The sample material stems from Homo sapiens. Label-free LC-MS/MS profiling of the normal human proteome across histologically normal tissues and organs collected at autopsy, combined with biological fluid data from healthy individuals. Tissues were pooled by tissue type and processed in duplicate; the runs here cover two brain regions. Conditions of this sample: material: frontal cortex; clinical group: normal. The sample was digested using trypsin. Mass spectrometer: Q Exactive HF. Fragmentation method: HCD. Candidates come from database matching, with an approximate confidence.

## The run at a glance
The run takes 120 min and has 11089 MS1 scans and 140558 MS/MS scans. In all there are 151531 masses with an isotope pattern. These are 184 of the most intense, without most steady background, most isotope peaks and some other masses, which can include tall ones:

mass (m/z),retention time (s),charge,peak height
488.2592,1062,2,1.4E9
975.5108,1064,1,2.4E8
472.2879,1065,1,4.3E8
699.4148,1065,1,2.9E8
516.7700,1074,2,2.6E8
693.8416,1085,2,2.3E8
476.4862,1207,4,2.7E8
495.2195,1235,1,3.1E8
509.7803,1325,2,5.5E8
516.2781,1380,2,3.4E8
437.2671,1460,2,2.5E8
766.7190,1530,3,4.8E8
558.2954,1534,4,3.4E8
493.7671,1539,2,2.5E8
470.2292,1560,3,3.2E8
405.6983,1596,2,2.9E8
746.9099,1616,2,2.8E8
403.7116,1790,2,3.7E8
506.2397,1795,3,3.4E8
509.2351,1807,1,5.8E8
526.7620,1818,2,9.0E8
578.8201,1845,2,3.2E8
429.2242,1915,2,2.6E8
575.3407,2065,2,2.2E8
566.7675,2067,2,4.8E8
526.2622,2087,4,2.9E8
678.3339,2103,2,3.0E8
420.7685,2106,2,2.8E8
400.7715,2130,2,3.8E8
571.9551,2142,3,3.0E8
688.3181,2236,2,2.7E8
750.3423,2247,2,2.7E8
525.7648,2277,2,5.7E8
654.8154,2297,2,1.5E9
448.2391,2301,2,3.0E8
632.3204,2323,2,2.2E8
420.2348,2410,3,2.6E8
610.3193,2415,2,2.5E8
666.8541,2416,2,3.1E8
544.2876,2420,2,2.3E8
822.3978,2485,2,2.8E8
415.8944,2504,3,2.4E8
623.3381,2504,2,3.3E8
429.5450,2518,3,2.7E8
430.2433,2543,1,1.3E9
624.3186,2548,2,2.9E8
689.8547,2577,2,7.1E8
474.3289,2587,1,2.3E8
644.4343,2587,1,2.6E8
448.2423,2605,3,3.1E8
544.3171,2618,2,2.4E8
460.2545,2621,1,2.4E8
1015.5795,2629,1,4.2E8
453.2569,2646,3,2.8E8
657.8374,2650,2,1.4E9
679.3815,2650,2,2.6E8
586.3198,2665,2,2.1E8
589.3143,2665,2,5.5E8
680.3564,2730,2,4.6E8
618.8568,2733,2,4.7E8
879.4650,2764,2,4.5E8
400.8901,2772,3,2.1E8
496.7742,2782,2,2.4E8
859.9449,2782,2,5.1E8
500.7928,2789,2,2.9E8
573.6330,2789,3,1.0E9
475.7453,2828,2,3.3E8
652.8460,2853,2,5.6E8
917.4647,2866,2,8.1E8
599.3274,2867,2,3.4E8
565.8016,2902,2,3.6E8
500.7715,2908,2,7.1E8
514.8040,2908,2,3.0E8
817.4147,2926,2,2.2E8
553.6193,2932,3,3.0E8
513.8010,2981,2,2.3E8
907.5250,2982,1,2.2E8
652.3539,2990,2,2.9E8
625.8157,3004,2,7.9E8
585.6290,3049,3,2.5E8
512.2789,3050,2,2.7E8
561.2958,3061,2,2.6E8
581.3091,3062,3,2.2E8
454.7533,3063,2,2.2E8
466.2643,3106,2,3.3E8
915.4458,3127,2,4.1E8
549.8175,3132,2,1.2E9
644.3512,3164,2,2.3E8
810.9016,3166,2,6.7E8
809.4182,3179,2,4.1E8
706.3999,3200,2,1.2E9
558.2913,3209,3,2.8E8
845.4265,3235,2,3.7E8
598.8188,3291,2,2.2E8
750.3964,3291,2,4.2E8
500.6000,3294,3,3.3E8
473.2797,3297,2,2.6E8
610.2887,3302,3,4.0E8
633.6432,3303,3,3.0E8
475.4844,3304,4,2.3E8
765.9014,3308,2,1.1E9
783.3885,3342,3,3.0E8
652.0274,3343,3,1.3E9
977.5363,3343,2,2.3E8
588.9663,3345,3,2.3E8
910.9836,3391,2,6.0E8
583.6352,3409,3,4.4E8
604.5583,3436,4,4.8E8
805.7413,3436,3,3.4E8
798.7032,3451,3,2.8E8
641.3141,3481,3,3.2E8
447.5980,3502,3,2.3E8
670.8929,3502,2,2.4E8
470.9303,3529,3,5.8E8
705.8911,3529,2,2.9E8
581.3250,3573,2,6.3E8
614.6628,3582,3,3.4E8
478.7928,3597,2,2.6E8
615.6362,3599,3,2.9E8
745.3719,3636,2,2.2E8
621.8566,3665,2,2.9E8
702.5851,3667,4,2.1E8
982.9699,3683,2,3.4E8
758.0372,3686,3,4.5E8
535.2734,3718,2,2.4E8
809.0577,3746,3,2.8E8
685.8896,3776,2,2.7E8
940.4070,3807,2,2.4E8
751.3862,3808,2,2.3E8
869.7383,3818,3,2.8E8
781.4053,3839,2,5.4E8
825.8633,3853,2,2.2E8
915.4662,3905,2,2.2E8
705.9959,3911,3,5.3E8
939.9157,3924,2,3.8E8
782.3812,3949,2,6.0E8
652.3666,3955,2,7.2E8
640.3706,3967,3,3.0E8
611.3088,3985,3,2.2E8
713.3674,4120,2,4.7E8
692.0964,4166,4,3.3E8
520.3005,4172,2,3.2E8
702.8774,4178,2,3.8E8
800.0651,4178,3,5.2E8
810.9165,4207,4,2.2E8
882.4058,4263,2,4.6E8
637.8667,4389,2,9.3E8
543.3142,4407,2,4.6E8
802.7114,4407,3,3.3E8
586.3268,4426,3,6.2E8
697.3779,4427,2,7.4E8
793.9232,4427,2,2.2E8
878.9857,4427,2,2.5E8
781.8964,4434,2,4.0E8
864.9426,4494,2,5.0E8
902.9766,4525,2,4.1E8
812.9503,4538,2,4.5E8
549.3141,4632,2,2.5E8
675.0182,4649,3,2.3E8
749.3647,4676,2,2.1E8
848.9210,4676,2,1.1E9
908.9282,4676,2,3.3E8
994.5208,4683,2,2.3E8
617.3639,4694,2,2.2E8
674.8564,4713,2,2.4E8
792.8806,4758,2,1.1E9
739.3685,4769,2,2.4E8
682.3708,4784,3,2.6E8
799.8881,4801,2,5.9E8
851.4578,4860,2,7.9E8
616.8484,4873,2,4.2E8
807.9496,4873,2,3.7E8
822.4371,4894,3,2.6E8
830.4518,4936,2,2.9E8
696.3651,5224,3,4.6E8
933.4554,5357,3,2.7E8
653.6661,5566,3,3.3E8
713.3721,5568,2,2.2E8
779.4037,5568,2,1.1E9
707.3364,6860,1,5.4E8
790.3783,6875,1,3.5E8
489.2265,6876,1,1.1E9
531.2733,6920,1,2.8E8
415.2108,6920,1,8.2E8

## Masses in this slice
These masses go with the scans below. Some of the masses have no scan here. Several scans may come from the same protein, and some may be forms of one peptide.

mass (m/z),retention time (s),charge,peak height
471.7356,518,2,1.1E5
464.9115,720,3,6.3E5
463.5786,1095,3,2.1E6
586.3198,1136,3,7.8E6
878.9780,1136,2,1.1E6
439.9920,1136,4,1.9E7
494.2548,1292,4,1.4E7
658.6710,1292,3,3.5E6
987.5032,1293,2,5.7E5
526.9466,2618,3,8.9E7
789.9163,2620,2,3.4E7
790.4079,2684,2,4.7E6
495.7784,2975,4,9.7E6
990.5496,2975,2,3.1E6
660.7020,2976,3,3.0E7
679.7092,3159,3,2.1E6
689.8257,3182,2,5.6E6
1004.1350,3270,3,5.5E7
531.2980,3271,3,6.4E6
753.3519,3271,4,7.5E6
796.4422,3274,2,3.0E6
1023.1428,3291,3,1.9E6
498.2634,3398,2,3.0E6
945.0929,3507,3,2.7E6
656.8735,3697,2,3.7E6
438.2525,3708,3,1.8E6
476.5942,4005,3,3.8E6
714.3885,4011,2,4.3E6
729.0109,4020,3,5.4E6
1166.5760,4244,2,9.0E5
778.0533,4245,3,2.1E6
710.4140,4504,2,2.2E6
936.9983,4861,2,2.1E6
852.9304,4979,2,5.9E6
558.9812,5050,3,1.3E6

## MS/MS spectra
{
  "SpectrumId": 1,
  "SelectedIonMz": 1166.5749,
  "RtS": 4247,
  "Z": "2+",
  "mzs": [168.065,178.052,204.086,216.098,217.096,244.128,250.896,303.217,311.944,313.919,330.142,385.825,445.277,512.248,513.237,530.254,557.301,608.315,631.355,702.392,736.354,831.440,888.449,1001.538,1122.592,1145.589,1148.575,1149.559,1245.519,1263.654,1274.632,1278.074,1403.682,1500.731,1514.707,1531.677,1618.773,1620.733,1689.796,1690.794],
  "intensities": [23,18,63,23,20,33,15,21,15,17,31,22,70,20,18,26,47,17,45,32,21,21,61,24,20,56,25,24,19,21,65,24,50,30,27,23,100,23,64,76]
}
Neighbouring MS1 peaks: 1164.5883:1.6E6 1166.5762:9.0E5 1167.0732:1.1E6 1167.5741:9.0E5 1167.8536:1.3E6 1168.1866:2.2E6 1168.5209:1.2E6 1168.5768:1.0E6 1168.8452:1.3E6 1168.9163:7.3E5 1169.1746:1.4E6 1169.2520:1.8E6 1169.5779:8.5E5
Proposed sequence: LSQNSLASQEEGSLGEAWAQVK
ID confidence: 0.99
Source protein: Growth arrest-specific protein 7 (GAS7, O60861)
Annotated peaks: {"y15": 1618.773, "y16 13C": 1690.794, "y4": 445.277, "y12": 1274.632, "y16": 1689.796, "y8": 888.449, "y11": 1145.589, "y13": 1403.682, "y5": 631.355, "y6": 702.392, "int(SQN)": 330.142, "y14-NH3": 1514.707, "b5": 530.254, "y9": 1001.538, "int(SQ)": 216.098, "y7": 831.440, "b5-H2O": 512.248, "b5-NH3": 513.237}

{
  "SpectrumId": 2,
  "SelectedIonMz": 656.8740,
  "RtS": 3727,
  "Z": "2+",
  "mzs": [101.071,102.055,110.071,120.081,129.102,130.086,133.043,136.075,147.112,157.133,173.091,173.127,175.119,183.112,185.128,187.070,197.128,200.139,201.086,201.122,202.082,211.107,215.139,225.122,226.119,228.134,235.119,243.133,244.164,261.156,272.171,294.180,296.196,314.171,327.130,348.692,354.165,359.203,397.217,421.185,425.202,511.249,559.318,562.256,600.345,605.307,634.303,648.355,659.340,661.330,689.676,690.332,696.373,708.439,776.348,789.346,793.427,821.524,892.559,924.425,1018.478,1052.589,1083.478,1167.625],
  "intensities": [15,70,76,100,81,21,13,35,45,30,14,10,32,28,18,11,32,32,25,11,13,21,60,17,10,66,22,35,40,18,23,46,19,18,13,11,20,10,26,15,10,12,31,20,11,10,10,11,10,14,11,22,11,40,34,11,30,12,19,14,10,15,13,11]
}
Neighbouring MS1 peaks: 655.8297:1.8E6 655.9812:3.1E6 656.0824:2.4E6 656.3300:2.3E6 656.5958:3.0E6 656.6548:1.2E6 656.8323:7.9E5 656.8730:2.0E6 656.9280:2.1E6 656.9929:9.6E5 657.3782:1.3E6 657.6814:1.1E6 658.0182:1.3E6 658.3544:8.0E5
Proposed sequence: RLPLLDIAC[Carbamidomethyl]NK
ID confidence: 0.85
Next best: another sequence or form 0.15
Source protein: Phytanoyl-CoA hydroxylase-interacting protein (PHYHIP, Q92561)
Annotated peaks: {"y1-H2O": 129.102, "y1": 147.112, "b6": 708.439, "y1-NH3": 130.086, "b8": 892.559, "y2": 261.156, "b9": 1052.589, "y3": 421.185, "imm. C(cam)": 133.043, "b7": 821.524, "precursor-NH3(2+)": 648.355, "y5": 605.307}

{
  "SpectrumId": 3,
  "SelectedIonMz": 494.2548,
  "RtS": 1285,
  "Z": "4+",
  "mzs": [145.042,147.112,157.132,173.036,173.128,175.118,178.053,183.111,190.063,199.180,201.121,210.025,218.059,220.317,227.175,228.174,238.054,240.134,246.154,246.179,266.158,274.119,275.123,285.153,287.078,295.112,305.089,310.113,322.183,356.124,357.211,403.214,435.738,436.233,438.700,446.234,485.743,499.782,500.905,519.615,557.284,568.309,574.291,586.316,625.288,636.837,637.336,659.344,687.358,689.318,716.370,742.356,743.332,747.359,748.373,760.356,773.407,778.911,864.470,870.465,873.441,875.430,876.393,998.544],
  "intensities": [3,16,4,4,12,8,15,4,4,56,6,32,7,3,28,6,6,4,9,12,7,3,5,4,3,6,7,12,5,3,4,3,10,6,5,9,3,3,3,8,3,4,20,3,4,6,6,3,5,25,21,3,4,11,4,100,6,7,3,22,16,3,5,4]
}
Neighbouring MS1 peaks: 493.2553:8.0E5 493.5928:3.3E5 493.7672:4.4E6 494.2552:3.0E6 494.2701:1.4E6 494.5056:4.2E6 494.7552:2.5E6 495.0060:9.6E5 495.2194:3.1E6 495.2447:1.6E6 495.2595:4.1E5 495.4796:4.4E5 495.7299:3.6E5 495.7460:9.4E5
Proposed sequence: C[Carbamidomethyl]GSLGNIHHKPGGGQVEVK
ID confidence: 0.99
Source protein: Microtubule-associated protein tau (MAPT, P10636)
Annotated peaks: {"y9": 870.465, "y1": 147.112, "y2": 246.179, "y9(2+)": 435.738, "y15(3+)": 519.615, "b2": 218.059, "y15(2+)": 778.911, "b3": 305.089, "y8": 773.407, "y12(2+) 13C": 637.336, "y12(2+)": 636.837, "y11(2+)": 568.309, "a2": 190.063, "y10": 998.544, "int(LGN)": 285.153, "y3-H2O": 357.211, "y17(3+)": 586.316, "b3-H2O": 287.078, "y10(2+)": 499.782, "int(HHK)": 403.214, "b15(3+)": 500.905}
Probable second peptide in the scan: LLADQAEAR, charge 2, m/z 493.77; its peaks: y1 175.118, b2 227.175, y2 246.154, y4 446.234, y5 574.291, y6 689.318, y7 760.356, y8 873.441

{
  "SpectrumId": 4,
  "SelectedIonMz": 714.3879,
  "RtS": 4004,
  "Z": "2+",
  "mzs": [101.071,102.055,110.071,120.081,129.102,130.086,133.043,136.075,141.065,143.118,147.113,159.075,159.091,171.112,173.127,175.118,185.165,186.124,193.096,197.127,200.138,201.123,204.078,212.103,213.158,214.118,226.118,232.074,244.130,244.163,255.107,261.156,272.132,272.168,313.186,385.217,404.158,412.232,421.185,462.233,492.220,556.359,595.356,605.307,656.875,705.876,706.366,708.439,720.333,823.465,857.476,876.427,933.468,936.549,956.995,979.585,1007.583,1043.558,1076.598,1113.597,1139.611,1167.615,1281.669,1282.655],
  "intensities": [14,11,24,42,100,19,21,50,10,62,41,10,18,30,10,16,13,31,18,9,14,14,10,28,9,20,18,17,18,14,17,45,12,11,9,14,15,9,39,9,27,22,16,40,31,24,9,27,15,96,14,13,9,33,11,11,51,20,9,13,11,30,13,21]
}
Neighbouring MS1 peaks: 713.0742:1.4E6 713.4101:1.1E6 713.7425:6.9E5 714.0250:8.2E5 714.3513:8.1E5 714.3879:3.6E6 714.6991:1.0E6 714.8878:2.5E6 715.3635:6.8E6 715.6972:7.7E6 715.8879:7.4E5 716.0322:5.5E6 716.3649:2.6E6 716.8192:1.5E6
Compared with scan 2, the neutral mass is about 115.03 Da heavier. Shared peaks include that scan's y1, y2, y3 and y5. Shifted by that mass: that scan's b6 to 823.465 (b7 here), b7 to 936.549 (b8 here), b8 to 1007.583 (b9 here), b9 to 1167.615 (b10 here).
Proposed sequence: DRLPLLDIAC[Carbamidomethyl]NK
ID confidence: 0.99
Source protein: Phytanoyl-CoA hydroxylase-interacting protein (PHYHIP, Q92561)
Annotated peaks: {"y1-H2O": 129.102, "b7": 823.465, "b9": 1007.583, "y2": 261.156, "y1": 147.113, "y5": 605.307, "y3": 421.185, "b8": 936.549, "y11(2+)": 656.875, "b10": 1167.615, "y4": 492.220, "b6": 708.439, "precursor-NH3(2+)": 705.876, "imm. C(cam)": 133.043, "y9": 1043.558, "y1-NH3": 130.086, "y2-NH3": 244.130, "b2-NH3": 255.107, "int(AC[Carbamidomethyl])": 232.074, "b5": 595.356, "y6": 720.333, "y3-NH3": 404.158, "b3": 385.217, "b11": 1281.669, "b2": 272.132, "y10-NH3": 1139.611, "a9": 979.585, "int(AC[Carbamidomethyl]-CO)": 204.078, "b7(2+)": 412.232}

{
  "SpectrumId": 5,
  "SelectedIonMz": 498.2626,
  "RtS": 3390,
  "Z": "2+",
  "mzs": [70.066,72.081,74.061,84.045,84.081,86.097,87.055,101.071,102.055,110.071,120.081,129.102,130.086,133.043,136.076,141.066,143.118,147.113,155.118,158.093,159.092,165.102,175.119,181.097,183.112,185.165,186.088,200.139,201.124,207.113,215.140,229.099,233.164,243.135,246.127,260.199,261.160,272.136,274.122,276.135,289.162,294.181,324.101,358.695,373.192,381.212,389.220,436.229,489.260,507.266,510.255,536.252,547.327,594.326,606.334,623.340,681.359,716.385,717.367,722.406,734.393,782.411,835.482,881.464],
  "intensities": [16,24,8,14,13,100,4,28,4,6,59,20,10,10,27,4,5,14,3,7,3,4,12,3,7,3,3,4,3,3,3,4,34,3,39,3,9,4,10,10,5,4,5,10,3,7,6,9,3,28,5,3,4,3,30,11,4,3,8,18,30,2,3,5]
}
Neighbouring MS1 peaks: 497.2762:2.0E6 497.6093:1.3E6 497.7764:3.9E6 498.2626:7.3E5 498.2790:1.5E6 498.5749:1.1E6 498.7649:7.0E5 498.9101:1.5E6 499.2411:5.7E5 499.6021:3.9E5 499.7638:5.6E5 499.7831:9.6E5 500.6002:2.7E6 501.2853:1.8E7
Proposed sequence: C[Carbamidomethyl]LVLESFK
ID confidence: 0.98
Source protein: Phosphatidylinositol 4-phosphate 5-kinase type-1 gamma (PIP5K1C, O60331)
Annotated peaks: {"imm. L/I": 86.097, "imm. F": 120.081, "a2": 246.127, "imm. V": 72.081, "y1-H2O": 129.102, "y6": 722.406, "y1": 147.113, "imm. E-H2O": 84.045, "imm. K-NH3": 84.081, "y5": 623.340, "a1": 133.043, "y1-NH3": 130.086, "b2": 274.122, "y3": 381.212, "y4": 510.255, "y2": 294.181, "imm. E": 102.055, "y7": 835.482, "precursor-H2O(2+)": 489.260, "int(LE-CO)": 215.140, "b3": 373.192, "int(LE)": 243.135}

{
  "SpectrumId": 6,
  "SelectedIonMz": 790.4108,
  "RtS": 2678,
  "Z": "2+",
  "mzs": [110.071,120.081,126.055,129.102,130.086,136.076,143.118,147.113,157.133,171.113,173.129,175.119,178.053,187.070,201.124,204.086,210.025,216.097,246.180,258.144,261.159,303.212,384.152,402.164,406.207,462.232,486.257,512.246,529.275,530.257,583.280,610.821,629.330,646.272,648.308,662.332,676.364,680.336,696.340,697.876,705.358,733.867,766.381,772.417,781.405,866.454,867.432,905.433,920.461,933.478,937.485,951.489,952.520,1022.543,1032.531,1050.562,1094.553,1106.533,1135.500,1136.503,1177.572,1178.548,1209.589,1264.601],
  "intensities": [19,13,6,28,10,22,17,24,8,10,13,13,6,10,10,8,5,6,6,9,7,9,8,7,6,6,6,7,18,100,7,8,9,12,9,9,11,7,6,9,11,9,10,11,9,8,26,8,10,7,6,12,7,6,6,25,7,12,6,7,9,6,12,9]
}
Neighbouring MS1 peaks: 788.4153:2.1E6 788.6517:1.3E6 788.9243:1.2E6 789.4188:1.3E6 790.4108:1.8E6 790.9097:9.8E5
Proposed sequence: IGSLDNITHVPGGGN[Deamidated]K
ID confidence: 0.80
Next best: another sequence or form 0.20
Source protein: Microtubule-associated protein tau (MAPT, P10636), if the peptide is right
Annotated peaks: {"y6": 530.257, "y1-H2O": 129.102, "y9": 867.432, "b10": 1050.562, "y1": 147.113, "imm. H": 110.071, "a2": 143.118, "int(SL-CO)": 173.129, "b9": 951.489, "y12": 1209.589, "y14(2+)": 705.358, "y8": 766.381, "b2": 171.113, "int(SL)": 201.124, "y1-NH3": 130.086, "y7": 629.330, "precursor-H2O(2+)": 781.405, "y15(2+)": 733.867, "b3": 258.144, "int(PGGGN[Deamidated])": 384.152, "b9-H2O": 933.478, "b6-NH3": 583.280, "y11": 1094.553, "y14-H2O(2+)": 696.340, "b5": 486.257}

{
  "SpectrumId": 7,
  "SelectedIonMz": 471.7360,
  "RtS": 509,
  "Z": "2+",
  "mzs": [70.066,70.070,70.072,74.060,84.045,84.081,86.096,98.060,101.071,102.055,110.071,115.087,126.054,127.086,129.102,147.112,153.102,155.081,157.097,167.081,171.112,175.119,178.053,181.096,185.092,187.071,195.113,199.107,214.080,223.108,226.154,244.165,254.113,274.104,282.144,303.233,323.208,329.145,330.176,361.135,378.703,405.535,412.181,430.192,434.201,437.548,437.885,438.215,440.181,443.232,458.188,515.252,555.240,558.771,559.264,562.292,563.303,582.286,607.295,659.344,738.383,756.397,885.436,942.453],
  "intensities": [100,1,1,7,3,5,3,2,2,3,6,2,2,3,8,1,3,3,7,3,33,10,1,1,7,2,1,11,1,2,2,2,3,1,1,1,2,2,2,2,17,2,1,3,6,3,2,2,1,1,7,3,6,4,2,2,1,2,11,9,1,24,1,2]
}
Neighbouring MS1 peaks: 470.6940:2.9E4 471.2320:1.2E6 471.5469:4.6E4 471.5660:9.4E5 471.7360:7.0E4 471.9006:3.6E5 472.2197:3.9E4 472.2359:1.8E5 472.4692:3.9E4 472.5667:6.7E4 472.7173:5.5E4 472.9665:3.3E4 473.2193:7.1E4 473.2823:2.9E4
Proposed sequence: GEPPKSGDR
ID confidence: 0.99
Source protein: Microtubule-associated protein tau (MAPT, P10636)
Annotated peaks: {"imm. P": 70.066, "y7": 756.397, "y7(2+)": 378.703, "y1": 175.119, "y6": 659.344, "y4": 434.201, "imm. K-NH3": 84.081, "imm. E-H2O": 84.045, "imm. E": 102.055, "y5": 562.292, "int(PK)": 226.154, "b2": 187.071, "int(PPK)": 323.208, "int(PPKSGD)": 582.286, "y6(2+)": 330.176, "int(PP)": 195.113, "y8": 885.436, "y7-H2O": 738.383}

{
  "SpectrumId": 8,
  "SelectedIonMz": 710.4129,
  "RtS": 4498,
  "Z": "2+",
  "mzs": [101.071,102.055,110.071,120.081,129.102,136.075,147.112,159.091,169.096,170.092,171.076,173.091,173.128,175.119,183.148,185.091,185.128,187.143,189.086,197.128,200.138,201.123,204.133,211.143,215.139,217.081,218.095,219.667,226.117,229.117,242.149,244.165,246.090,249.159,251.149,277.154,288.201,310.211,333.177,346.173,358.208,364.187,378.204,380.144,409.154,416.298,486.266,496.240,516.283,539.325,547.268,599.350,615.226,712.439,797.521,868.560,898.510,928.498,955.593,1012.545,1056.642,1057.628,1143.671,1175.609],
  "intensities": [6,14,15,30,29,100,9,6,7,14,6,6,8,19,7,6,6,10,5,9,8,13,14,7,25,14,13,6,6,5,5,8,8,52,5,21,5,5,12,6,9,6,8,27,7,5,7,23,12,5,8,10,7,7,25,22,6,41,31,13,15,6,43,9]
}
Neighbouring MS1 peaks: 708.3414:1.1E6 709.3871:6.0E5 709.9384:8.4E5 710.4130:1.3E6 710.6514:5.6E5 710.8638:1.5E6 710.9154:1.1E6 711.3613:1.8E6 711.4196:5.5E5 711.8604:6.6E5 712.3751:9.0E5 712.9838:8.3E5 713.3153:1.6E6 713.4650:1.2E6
Proposed sequence: LYSTSASPLVLLR
ID confidence: 0.99
Source protein: Ubiquinone biosynthesis monooxygenase COQ6, mitochondrial (COQ6, Q9Y2Z9)
Annotated peaks: {"imm. Y": 136.075, "a2": 249.159, "y11": 1143.671, "y9": 955.593, "y7": 797.521, "y8": 868.560, "b2": 277.154, "y1": 175.119, "y10": 1056.642, "b3-H2O": 346.173, "b3": 364.187, "y2": 288.201, "int(PLV)": 310.211}
Probable second peptide in the scan: NMYNWLLQNPK, charge 2, m/z 710.86; its peaks: y1 147.112, y2 244.165, b2 246.090, y3 358.208, b3 409.154, y4 486.266, y5 599.350, y6 712.439, y7 898.510

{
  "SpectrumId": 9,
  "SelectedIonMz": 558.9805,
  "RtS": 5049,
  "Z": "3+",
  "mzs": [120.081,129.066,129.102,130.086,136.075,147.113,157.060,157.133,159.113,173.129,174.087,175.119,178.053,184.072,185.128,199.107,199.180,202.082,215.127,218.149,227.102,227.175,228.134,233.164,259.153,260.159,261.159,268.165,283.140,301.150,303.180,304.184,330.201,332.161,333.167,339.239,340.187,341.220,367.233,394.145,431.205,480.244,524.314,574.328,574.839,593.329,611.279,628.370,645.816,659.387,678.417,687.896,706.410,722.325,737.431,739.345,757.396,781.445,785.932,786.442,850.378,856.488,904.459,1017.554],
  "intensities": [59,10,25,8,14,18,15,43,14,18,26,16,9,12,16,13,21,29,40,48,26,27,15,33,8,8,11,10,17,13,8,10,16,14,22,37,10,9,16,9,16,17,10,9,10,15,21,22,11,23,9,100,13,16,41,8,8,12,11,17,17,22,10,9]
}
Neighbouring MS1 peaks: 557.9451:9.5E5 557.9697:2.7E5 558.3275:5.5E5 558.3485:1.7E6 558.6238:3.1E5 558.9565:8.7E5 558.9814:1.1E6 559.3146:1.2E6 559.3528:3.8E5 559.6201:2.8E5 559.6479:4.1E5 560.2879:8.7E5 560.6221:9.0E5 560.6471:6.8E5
Proposed sequence: NSVGGLLLFDITNRR
ID confidence: 0.90
Source protein: Ras-related protein Rab-39B (RAB39B, Q96DA2)
Annotated peaks: {"y12(2+)": 687.896, "imm. F": 120.081, "y13(2+)": 737.431, "b2": 202.082, "a2": 174.087, "b3-H2O": 283.140, "y5(2+)": 330.201, "y1": 175.119, "int(GGL)": 228.134, "b3": 301.150, "b2-H2O": 184.072, "y7-NH3": 904.459, "int(GGLL)": 341.220, "y8-NH3": 1017.554, "y9(2+)": 574.328, "y6-NH3": 757.396}

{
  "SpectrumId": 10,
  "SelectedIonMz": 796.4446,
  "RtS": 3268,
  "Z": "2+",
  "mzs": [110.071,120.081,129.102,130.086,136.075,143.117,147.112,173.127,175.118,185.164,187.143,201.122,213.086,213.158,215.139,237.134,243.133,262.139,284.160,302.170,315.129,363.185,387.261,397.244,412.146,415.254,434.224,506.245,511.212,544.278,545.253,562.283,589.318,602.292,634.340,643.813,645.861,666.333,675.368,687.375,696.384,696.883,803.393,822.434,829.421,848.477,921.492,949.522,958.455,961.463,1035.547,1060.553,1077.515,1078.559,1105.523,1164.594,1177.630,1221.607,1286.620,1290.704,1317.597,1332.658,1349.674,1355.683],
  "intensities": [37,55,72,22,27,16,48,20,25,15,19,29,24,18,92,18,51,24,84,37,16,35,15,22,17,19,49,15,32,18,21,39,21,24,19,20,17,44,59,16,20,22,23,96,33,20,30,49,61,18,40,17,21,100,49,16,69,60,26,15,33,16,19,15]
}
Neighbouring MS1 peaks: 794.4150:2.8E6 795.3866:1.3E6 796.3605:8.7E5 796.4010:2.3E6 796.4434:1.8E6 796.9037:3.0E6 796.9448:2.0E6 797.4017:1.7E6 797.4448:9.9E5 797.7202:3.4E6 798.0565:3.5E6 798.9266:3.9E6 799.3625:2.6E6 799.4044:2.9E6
Proposed sequence: LSTLVETTLKETEK
ID confidence: 0.99
Source protein: Serine/threonine-protein phosphatase 5 (PPP5C, P53041)
Annotated peaks: {"y9": 1078.559, "b3-H2O": 284.160, "y1-H2O": 129.102, "y10": 1177.630, "y8": 949.522, "y1": 147.112, "b3": 302.170, "b2": 201.122, "y1-NH3": 130.086, "y12(2+) 13C": 696.883, "b4-H2O": 397.244, "y10(2+)": 589.318, "y7": 848.477, "y12(2+)": 696.384, "a2": 173.127, "y5": 634.340, "b4": 415.254, "y9-H2O": 1060.553, "y11(2+)": 645.861, "y12-H2O(2+)": 687.375, "a4": 387.261, "y4": 506.245, "y11": 1290.704}

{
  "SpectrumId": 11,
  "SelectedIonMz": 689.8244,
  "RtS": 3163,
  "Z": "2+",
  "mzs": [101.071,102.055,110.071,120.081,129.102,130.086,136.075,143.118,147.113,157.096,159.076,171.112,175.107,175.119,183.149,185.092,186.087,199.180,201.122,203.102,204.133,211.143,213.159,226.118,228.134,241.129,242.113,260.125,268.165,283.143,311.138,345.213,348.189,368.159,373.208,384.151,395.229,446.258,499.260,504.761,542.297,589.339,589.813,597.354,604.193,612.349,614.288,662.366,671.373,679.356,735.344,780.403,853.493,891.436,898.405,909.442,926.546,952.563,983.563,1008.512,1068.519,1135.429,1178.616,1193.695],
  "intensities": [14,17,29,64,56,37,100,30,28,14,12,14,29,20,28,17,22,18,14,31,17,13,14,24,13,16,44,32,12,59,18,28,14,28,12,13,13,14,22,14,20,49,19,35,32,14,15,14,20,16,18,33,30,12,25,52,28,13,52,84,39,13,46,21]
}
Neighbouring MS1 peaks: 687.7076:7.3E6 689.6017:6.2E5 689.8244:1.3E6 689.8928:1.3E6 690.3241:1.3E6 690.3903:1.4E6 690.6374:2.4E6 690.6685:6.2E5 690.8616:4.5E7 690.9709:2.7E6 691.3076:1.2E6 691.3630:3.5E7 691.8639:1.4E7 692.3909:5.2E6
Proposed sequence: FYGLYC[Carbamidomethyl]VQSGGK
ID confidence: 0.99
Source protein: Phosphatidylinositol 4-phosphate 5-kinase type-1 gamma (PIP5K1C, O60331)
Annotated peaks: {"imm. Y": 136.075, "imm. F": 120.081, "a2": 283.143, "y1-H2O": 129.102, "y10": 1068.519, "y1-NH3": 130.086, "b3": 368.159, "y1": 147.113, "y8": 898.405, "y7": 735.344, "b2": 311.138, "y2": 204.133, "imm. Q": 101.071, "y4": 348.189}

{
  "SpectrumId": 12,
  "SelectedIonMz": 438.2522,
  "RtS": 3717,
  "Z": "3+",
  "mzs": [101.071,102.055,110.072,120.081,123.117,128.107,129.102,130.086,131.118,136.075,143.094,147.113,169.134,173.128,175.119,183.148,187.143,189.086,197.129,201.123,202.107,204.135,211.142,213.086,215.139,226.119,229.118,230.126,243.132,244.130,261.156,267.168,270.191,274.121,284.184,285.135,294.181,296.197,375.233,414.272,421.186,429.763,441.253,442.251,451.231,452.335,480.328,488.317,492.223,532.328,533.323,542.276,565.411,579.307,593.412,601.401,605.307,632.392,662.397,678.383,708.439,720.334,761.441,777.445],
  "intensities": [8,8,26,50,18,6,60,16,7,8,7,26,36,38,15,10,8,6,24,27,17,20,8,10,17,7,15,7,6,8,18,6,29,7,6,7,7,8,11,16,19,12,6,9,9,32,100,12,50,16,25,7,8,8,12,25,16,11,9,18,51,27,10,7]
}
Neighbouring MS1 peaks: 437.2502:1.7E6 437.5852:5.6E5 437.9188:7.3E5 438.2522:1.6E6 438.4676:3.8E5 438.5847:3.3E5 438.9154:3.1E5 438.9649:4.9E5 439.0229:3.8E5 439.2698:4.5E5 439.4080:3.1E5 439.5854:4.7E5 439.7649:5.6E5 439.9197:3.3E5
The same neutral mass as scan 2, at another charge and at about the same time. Shared peaks include that scan's b6, y1, y2, y3 and y5.
Proposed sequence: RLPLLDIAC[Carbamidomethyl]NK
ID confidence: 0.99
Source protein: Phytanoyl-CoA hydroxylase-interacting protein (PHYHIP, Q92561)
Annotated peaks: {"b4": 480.328, "y1-H2O": 129.102, "b6": 708.439, "y4": 492.223, "a4": 452.335, "b2": 270.191, "y6": 720.334, "y1": 147.113, "y3": 421.186, "y2": 261.156, "y1-NH3": 130.086, "y5": 605.307, "b3-H2O(2+)": 175.119, "b5": 593.412, "y2-NH3": 244.130}

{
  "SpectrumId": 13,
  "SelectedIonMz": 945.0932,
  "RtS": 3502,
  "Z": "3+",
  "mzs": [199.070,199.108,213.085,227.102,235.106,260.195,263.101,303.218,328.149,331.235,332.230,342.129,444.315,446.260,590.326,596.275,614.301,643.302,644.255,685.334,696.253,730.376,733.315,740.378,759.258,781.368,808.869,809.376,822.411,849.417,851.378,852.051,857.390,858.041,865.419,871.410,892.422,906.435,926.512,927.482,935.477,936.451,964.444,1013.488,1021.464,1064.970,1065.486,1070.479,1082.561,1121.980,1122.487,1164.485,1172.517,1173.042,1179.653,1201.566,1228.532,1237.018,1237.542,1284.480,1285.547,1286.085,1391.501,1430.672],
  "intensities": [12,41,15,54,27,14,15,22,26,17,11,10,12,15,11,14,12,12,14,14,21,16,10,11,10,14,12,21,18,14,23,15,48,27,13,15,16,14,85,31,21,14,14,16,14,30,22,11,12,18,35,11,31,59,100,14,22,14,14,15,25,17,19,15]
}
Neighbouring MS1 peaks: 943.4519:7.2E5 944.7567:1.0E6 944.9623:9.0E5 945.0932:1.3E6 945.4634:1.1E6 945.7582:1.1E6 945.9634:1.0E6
Proposed sequence: FDPETNSDDAC[Carbamidomethyl]TYHPGVPVFHDALK selected as M+1
ID confidence: 0.75
Next best: FDPETN[Deamidated]SDDAC[Carbamidomethyl]TYHPGVPVFHDALK 0.15; another sequence or form 0.10
The 1 Da shift has two readings: isotope or deamidation.
Source protein: Cysteine and histidine-rich domain-containing protein 1 (CHORDC1, Q9UHD1)
Annotated peaks (top candidate): {"y11": 1179.653, "y8": 926.512, "y23(3+)": 857.390, "y21(2+)": 1172.517, "y19(2+)": 1064.970, "a2": 235.106, "int(PET)": 328.149, "y22-NH3(2+)": 1228.532, "y3": 331.235, "y6": 730.376, "b2": 263.101, "y4": 446.260, "y18(2+)": 1021.464, "y16(2+)": 906.435, "y2": 260.195, "int(PVFHD)": 596.275, "y13(2+)": 740.378, "y11(2+)": 590.326, "int(DPE)": 342.129}

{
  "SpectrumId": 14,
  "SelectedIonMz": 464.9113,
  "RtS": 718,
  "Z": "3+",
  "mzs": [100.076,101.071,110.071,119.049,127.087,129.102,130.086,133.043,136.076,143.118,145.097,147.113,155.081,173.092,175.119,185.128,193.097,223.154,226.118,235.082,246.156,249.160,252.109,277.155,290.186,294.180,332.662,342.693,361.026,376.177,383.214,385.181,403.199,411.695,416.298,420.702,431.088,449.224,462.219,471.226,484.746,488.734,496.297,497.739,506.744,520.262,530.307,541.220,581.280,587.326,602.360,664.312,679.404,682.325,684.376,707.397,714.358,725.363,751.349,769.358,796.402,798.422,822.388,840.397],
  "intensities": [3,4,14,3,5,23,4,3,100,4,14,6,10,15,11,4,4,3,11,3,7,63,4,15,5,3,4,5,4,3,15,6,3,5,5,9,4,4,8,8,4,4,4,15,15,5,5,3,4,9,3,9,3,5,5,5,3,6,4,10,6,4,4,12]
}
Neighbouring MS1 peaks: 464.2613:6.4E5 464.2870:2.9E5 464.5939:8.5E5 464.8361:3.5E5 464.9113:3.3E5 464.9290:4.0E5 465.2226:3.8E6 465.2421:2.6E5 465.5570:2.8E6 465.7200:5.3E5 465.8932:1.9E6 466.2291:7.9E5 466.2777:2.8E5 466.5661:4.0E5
Proposed sequence: KC[Carbamidomethyl]DHHIADLRK
ID confidence: 0.90
Source protein: Growth arrest-specific protein 7 (GAS7, O60861)
Annotated peaks: {"y1-H2O": 129.102, "imm. H": 110.071, "y1": 147.113, "y3": 416.298, "y1-NH3": 130.086, "y5": 602.360, "imm. C(cam)": 133.043, "b4": 541.220}

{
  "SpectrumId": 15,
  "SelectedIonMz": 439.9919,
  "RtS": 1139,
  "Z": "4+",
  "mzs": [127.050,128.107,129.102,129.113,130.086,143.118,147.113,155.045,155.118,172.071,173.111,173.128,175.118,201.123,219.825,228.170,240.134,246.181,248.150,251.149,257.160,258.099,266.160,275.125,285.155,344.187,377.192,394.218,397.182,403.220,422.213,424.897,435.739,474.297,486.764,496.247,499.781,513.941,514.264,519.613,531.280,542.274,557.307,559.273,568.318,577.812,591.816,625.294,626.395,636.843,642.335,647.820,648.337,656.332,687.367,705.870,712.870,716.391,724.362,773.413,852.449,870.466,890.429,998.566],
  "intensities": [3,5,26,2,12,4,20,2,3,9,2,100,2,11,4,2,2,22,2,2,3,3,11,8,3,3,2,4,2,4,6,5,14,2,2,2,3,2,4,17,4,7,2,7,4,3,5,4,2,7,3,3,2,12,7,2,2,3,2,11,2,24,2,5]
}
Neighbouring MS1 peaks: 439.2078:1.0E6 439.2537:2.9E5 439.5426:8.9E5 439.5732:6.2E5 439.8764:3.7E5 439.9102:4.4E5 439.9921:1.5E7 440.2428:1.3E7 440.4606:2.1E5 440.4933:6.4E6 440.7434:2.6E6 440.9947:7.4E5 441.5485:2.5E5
Relative to scan 3, this peptide measures about 217.05 Da lighter. Recurring here: scan 3's y8, y9, y9(2+), y10, y10(2+), y11(2+), y12(2+) and y15(3+).
Proposed sequence: SLGNIHHKPGGGQVEVK
ID confidence: 0.99
Source protein: Microtubule-associated protein tau (MAPT, P10636)
Annotated peaks: {"a2": 173.128, "y1-H2O": 129.102, "y9": 870.466, "y2": 246.181, "y1": 147.113, "y15(3+)": 519.613, "y9(2+)": 435.739, "y1-NH3": 130.086, "b2": 201.123, "int(HK)": 266.160, "y8": 773.413, "int(GN)": 172.071, "int(HH)": 275.125, "y12(2+)": 636.843, "int(GNIH)": 422.213, "y12(3+)": 424.897, "y10": 998.566, "y11(2+)": 568.318, "int(HHK)": 403.220, "b13(2+)": 642.335, "y7": 716.391, "y10(2+)": 499.781, "int(LGN)": 285.155, "y2-H2O": 228.170, "int(PGGGQV)": 496.247, "int(PGGGQ)": 397.182, "y9-H2O": 852.449, "y16(3+)": 557.307, "int(IH)": 251.149, "b3-H2O": 240.134}

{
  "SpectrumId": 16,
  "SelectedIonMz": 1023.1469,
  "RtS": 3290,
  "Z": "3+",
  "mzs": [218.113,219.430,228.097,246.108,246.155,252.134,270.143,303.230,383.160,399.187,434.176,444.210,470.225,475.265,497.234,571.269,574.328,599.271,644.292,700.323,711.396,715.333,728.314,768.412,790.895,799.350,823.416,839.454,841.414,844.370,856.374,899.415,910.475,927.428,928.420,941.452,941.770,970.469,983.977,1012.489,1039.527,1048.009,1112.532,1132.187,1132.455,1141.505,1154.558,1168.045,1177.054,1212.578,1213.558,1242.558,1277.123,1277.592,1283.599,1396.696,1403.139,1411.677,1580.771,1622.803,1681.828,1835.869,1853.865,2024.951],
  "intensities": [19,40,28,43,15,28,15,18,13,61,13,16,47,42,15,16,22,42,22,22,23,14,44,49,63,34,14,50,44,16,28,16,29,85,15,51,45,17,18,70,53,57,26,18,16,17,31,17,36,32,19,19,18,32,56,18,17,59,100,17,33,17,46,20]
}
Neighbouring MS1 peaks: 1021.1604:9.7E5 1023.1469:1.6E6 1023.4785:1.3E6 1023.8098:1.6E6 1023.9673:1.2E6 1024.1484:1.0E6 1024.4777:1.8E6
Proposed sequence: [Carbamidomethyl]-STPTAEAEEAGIGDTPSLEDEAAGHVTQAR
ID confidence: 0.65
Next best: another sequence or form 0.35
Source protein: a variant or close relative of Microtubule-associated protein tau (MAPT, P10636), if the peptide is right
Annotated peaks: {"y15": 1580.771, "y18(2+)": 927.428, "y20(2+)": 1012.489, "y15(2+)": 790.895, "int(PTAE)": 399.187, "y28(2+)": 1411.677, "y21(2+)": 1048.009, "y12": 1283.599, "y10": 1039.527, "y8": 839.454, "y7": 768.412, "int(PTAEA)": 470.225, "y18": 1853.865, "y16(2+)": 841.414, "b2": 246.108, "y4": 475.265, "int(PTAEAE)": 599.271, "y23(2+)": 1177.054, "y16": 1681.828, "y24(2+)": 1212.578, "y11": 1154.558, "y9": 910.475, "b2-H2O": 228.097, "int(PTA-H2O)": 252.134, "y22(2+)": 1112.532, "y6": 711.396, "y5": 574.328, "b6": 644.292, "a2": 218.113, "y13": 1396.696, "y19(2+)": 983.977, "y23-H2O(2+)": 1168.045, "y18-H2O": 1835.869, "b28-NH3(2+)": 1403.139, "b4": 444.210, "b8": 844.370, "b5-H2O": 497.234, "y2": 246.155, "int(PTA)": 270.143, "b7": 715.333}

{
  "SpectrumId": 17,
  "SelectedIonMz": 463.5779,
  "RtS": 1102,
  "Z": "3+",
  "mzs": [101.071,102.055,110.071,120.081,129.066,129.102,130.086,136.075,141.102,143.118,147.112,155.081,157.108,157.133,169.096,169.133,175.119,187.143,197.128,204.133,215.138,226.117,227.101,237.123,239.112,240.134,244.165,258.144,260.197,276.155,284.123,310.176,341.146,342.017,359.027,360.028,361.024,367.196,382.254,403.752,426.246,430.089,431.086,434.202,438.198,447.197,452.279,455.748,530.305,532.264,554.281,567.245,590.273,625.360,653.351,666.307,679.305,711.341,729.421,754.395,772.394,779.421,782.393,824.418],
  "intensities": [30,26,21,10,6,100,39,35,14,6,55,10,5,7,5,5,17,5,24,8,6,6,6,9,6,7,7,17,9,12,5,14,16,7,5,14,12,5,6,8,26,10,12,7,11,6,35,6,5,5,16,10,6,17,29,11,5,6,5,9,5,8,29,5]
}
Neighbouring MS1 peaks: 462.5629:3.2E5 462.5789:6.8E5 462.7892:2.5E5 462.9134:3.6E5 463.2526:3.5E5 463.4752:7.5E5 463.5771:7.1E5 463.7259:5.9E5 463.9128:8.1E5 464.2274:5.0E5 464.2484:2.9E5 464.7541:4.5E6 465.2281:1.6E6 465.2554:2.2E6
Proposed sequence: [Carbamidomethyl]-AKTDHGAEIVYK
ID confidence: 0.70
Next best: AK[Carbamidomethyl]TDHGAEIVYK 0.10; another sequence or form 0.20
Localization is not certain.
Source protein: Microtubule-associated protein tau (MAPT, P10636), if the peptide is right
Annotated peaks (top candidate): {"y1-H2O": 129.102, "y1": 147.112, "y1-NH3": 130.086, "imm. Y": 136.075, "a1": 101.071, "imm. E": 102.055, "imm. H": 110.071, "y2": 310.176, "b2-H2O(2+)": 120.081, "b4(2+)": 237.123, "y7": 779.421, "b8(2+)": 434.202, "b2-NH3": 240.134, "b1": 129.066}

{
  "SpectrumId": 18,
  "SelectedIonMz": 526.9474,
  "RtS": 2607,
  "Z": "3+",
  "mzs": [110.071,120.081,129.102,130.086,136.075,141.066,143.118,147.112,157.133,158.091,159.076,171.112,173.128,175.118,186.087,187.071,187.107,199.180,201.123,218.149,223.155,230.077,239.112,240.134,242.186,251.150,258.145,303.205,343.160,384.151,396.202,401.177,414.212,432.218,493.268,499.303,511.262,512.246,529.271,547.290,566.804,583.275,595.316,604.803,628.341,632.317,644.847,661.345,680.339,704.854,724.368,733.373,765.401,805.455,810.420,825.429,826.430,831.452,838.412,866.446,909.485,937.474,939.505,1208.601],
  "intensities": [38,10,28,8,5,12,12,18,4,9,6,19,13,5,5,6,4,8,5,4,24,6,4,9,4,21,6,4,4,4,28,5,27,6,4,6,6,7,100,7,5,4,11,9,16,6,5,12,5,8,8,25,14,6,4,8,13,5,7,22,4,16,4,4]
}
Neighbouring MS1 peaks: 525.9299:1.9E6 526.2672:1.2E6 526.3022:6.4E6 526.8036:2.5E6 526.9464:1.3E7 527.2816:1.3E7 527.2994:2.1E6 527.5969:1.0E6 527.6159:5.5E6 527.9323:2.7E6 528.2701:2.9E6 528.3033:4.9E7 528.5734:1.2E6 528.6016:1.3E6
Proposed sequence: IGSLDNITHVPGGGNK
ID confidence: 0.99
Source protein: Microtubule-associated protein tau (MAPT, P10636)
Annotated peaks: {"y6": 529.271, "imm. H": 110.071, "y1-H2O": 129.102, "y15(2+)": 733.373, "y9": 866.446, "b2": 171.112, "y1": 147.112, "y7": 628.341, "y8": 765.401, "int(SL-CO)": 173.128, "a2": 143.118, "y13(2+)": 661.345, "y12(2+)": 604.803, "b3-H2O": 240.134, "y1-NH3": 130.086, "y14(2+)": 704.854, "y15-H2O(2+)": 724.368, "y11(2+)": 547.290, "y6-NH3": 512.246, "b3": 258.145, "int(DN)": 230.077, "y5": 432.218, "int(SL)": 201.123, "int(LDN)": 343.160, "b6-NH3": 583.275, "y12": 1208.601, "int(TH)": 239.112}

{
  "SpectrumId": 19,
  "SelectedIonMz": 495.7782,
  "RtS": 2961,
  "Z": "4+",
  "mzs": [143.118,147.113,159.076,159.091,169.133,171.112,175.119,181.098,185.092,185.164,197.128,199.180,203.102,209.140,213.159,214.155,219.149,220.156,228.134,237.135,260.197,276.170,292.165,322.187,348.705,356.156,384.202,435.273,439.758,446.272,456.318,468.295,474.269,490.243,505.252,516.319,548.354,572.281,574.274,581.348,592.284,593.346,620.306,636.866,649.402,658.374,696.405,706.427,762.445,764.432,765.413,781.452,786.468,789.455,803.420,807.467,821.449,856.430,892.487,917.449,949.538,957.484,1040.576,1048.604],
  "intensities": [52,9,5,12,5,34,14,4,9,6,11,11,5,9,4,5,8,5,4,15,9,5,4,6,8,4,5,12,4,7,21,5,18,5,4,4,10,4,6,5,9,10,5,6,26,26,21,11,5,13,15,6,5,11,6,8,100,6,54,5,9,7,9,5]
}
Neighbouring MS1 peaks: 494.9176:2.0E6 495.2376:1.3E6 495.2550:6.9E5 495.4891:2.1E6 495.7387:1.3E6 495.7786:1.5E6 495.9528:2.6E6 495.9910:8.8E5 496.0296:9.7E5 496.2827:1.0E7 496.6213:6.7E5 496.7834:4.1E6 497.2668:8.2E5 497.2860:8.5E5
Proposed sequence: HVPGGGSVQIVYKPVDLSK
ID confidence: 0.90
Source protein: Microtubule-associated protein tau (MAPT, P10636)
Annotated peaks: {"y6": 658.374, "b2": 237.135, "y1": 147.113, "b7": 592.284, "a2": 209.140, "y8": 949.538, "y11-NH3(2+)": 636.866, "b7-H2O": 574.274, "y9": 1048.604, "y7": 786.468, "y10(2+)": 581.348, "b6": 505.252}

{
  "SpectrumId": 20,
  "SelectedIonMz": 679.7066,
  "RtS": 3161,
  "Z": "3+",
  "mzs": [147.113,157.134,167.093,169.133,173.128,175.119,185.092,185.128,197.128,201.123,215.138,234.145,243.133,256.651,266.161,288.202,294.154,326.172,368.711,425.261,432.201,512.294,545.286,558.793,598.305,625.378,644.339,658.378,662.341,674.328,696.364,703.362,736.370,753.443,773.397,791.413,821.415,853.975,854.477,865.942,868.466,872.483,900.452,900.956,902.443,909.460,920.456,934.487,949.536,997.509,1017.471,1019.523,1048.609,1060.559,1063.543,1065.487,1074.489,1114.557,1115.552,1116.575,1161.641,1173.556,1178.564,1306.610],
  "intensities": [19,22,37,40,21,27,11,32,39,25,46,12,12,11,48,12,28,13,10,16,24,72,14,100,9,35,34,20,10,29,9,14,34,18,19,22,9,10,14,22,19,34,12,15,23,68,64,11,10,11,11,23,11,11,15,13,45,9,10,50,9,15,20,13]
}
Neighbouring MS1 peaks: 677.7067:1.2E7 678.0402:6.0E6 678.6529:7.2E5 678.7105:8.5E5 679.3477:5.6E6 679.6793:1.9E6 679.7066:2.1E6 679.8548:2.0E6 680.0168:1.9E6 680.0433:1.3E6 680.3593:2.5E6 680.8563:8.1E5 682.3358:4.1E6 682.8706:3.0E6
Proposed sequence: [Carbamidomethyl]-HVPGGGSVQIVYKPVDLSK
ID confidence: 0.35
Next best: another sequence or form 0.65
Source protein: Microtubule-associated protein tau (MAPT, P10636), if the peptide is right
Annotated peaks: {"a2": 266.161, "a1": 167.093, "y17(2+)": 872.483, "b2": 294.154, "y6": 658.378, "y1": 147.113, "y2": 234.145, "y9": 1048.609, "y8": 949.536}

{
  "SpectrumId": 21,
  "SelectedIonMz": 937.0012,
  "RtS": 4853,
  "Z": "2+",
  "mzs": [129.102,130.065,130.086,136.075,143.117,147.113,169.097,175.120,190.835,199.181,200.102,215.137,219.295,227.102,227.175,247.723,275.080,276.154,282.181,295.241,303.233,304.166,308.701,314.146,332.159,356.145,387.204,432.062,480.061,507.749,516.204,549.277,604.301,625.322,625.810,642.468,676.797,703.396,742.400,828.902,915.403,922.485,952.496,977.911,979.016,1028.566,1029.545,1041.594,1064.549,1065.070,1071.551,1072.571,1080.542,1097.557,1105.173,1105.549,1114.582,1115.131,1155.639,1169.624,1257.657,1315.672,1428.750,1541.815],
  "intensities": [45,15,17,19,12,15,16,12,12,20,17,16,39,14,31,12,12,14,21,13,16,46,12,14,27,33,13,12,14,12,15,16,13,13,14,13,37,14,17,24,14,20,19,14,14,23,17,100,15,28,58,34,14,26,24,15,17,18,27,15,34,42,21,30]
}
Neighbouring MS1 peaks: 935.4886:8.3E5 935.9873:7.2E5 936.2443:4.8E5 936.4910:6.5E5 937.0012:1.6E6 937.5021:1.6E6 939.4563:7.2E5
Proposed sequence: none found

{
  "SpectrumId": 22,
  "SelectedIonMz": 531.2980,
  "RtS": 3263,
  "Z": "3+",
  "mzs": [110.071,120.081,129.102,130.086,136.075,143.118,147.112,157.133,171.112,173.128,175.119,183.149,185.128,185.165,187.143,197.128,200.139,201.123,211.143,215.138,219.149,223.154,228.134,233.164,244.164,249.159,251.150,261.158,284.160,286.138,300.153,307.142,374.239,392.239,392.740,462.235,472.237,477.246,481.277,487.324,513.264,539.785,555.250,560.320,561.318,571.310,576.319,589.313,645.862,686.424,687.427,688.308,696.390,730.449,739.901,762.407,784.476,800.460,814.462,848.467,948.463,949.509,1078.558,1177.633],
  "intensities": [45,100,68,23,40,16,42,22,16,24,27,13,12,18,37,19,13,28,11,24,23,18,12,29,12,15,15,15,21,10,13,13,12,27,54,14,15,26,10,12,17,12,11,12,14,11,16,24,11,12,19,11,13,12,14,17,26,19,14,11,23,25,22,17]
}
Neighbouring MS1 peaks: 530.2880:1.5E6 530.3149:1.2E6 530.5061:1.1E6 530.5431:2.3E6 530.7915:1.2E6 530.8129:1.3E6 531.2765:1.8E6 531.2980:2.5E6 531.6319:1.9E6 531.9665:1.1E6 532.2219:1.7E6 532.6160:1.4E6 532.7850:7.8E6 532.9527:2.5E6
The same neutral mass as scan 10, at another charge and at about the same time. The peaks in common include scan 10's y1, y7, y8, y9, y10, y10(2+), y11(2+) and y12(2+).
Proposed sequence: LSTLVETTLKETEK
ID confidence: 0.99
Source protein: Serine/threonine-protein phosphatase 5 (PPP5C, P53041)
Annotated peaks: {"y1-H2O": 129.102, "y1": 147.112, "b2": 201.123, "y8": 949.509, "a2": 173.128, "y10(2+)": 589.313, "y1-NH3": 130.086, "y9": 1078.558, "b3-H2O": 284.160, "y10": 1177.633, "y13(2+)": 739.901, "y12(2+)": 696.390, "y9(2+)": 539.785, "y11(2+)": 645.862, "y7": 848.467}
Probable second peptide in the scan: LGEWVGLC[Carbamidomethyl]K, charge 2, m/z 531.28; its peaks: b2 171.112, b3 300.153, y2 307.142, y4 477.246, y5 576.319, y8 948.463

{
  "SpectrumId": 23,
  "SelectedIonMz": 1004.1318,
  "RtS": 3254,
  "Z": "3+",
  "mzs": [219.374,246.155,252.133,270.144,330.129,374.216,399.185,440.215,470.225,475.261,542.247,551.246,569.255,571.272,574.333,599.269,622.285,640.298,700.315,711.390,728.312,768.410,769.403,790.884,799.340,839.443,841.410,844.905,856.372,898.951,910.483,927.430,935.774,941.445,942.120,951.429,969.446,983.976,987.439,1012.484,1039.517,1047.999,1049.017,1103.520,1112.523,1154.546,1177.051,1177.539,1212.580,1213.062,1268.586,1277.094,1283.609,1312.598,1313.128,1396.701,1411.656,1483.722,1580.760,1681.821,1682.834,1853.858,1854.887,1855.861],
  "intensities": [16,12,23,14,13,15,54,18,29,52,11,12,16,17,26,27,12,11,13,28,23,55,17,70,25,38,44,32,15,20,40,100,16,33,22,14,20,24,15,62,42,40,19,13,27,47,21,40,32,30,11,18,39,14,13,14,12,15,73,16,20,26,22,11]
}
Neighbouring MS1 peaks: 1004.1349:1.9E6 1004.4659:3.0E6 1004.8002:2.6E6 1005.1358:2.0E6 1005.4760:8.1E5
Proposed sequence: STPTAEAEEAGIGDTPSLEDEAAGHVTQAR
ID confidence: 0.99
Source protein: a variant or close relative of Microtubule-associated protein tau (MAPT, P10636)
Annotated peaks: {"y18(2+)": 927.430, "y15": 1580.760, "y15(2+)": 790.884, "y20(2+)": 1012.484, "y7": 768.410, "int(PTAE)": 399.185, "y4": 475.261, "y11": 1154.546, "y16(2+)": 841.410, "y10": 1039.517, "y9": 910.483, "y21(2+)": 1047.999, "y12": 1283.609, "y8": 839.443, "y28(3+)": 941.445, "y24(2+)": 1212.580, "int(PTAEA)": 470.225, "y6": 711.390, "int(PTAEAE)": 599.269, "y22(2+)": 1112.523, "y18": 1853.858, "y5": 574.333, "y19(2+)": 983.976, "int(PTA-H2O)": 252.133, "y23(2+)": 1177.051, "y16 13C": 1682.834, "b5-H2O": 440.215, "y25(2+)": 1277.094, "y16": 1681.821, "b6-H2O": 569.255, "b10": 987.439, "y3": 374.216, "y14": 1483.722, "y13": 1396.701, "y26(2+)": 1312.598, "int(PTA)": 270.144, "y22-H2O(2+)": 1103.520, "int(EAE)": 330.129, "y2": 246.155, "y28(2+)": 1411.656, "b26(2+)": 1268.586, "b7-H2O": 640.298, "int(PSLED)": 542.247}

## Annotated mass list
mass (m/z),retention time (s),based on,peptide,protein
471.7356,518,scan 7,GEPPKSGDR,MAPT
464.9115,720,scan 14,KC[Carbamidomethyl]DHHIADLRK,GAS7
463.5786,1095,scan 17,[Carbamidomethyl]-AKTDHGAEIVYK (uncertain),"MAPT, if the peptide is right"
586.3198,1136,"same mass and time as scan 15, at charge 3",SLGNIHHKPGGGQVEVK,MAPT
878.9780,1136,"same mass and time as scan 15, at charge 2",SLGNIHHKPGGGQVEVK,MAPT
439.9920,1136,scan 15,SLGNIHHKPGGGQVEVK,MAPT
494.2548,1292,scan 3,C[Carbamidomethyl]GSLGNIHHKPGGGQVEVK,MAPT
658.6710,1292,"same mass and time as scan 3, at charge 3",C[Carbamidomethyl]GSLGNIHHKPGGGQVEVK,MAPT
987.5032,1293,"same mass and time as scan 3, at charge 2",C[Carbamidomethyl]GSLGNIHHKPGGGQVEVK,MAPT
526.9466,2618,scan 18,IGSLDNITHVPGGGNK,MAPT
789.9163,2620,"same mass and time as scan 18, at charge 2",IGSLDNITHVPGGGNK,MAPT
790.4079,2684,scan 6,IGSLDNITHVPGGGN[Deamidated]K (uncertain),"MAPT, if the peptide is right"
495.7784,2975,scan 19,HVPGGGSVQIVYKPVDLSK,MAPT
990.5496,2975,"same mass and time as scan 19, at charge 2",HVPGGGSVQIVYKPVDLSK,MAPT
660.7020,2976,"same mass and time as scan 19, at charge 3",HVPGGGSVQIVYKPVDLSK,MAPT
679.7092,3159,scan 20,[Carbamidomethyl]-HVPGGGSVQIVYKPVDLSK (only a guess),"MAPT, if the peptide is right"
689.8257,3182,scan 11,FYGLYC[Carbamidomethyl]VQSGGK,PIP5K1C
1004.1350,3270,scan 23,STPTAEAEEAGIGDTPSLEDEAAGHVTQAR,a variant or close relative of MAPT
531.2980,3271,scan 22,LSTLVETTLKETEK,PPP5C
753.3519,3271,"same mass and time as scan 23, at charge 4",STPTAEAEEAGIGDTPSLEDEAAGHVTQAR,a variant or close relative of MAPT
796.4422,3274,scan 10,LSTLVETTLKETEK,PPP5C
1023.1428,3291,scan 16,[Carbamidomethyl]-STPTAEAEEAGIGDTPSLEDEAAGHVTQAR (uncertain),"a variant or close relative of MAPT, if the peptide is right"
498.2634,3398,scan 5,C[Carbamidomethyl]LVLESFK,PIP5K1C
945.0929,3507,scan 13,FDPETNSDDAC[Carbamidomethyl]TYHPGVPVFHDALK selected as M+1 (uncertain),CHORDC1
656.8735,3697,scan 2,RLPLLDIAC[Carbamidomethyl]NK,PHYHIP
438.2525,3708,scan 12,RLPLLDIAC[Carbamidomethyl]NK,PHYHIP
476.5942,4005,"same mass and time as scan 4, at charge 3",DRLPLLDIAC[Carbamidomethyl]NK,PHYHIP
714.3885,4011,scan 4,DRLPLLDIAC[Carbamidomethyl]NK,PHYHIP
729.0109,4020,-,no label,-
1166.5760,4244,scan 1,LSQNSLASQEEGSLGEAWAQVK,GAS7
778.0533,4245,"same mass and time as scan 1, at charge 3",LSQNSLASQEEGSLGEAWAQVK,GAS7
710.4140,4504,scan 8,LYSTSASPLVLLR,COQ6
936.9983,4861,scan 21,no label,-
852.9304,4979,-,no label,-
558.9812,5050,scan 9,NSVGGLLLFDITNRR,RAB39B

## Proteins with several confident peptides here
- Scans 1 and 14: 2 peptides of Growth arrest-specific protein 7 (GAS7, O60861). These scans cover residues 258-279 and 317-327 of its 476 residues.
- Scans 2, 4 and 12: 2 peptides of Phytanoyl-CoA hydroxylase-interacting protein (PHYHIP, Q92561). These scans cover residues 252-263 of its 330 residues.
- Scans 3, 7, 15, 18, 19 and 23: 6 peptides of Microtubule-associated protein tau (MAPT, P10636) or of its close relatives. Scans 6, 16, 17 and 20 may belong here too.
- Scans 5 and 11: 2 peptides of Phosphatidylinositol 4-phosphate 5-kinase type-1 gamma (PIP5K1C, O60331). These scans cover residues 220-231 and 306-313 of its 668 residues.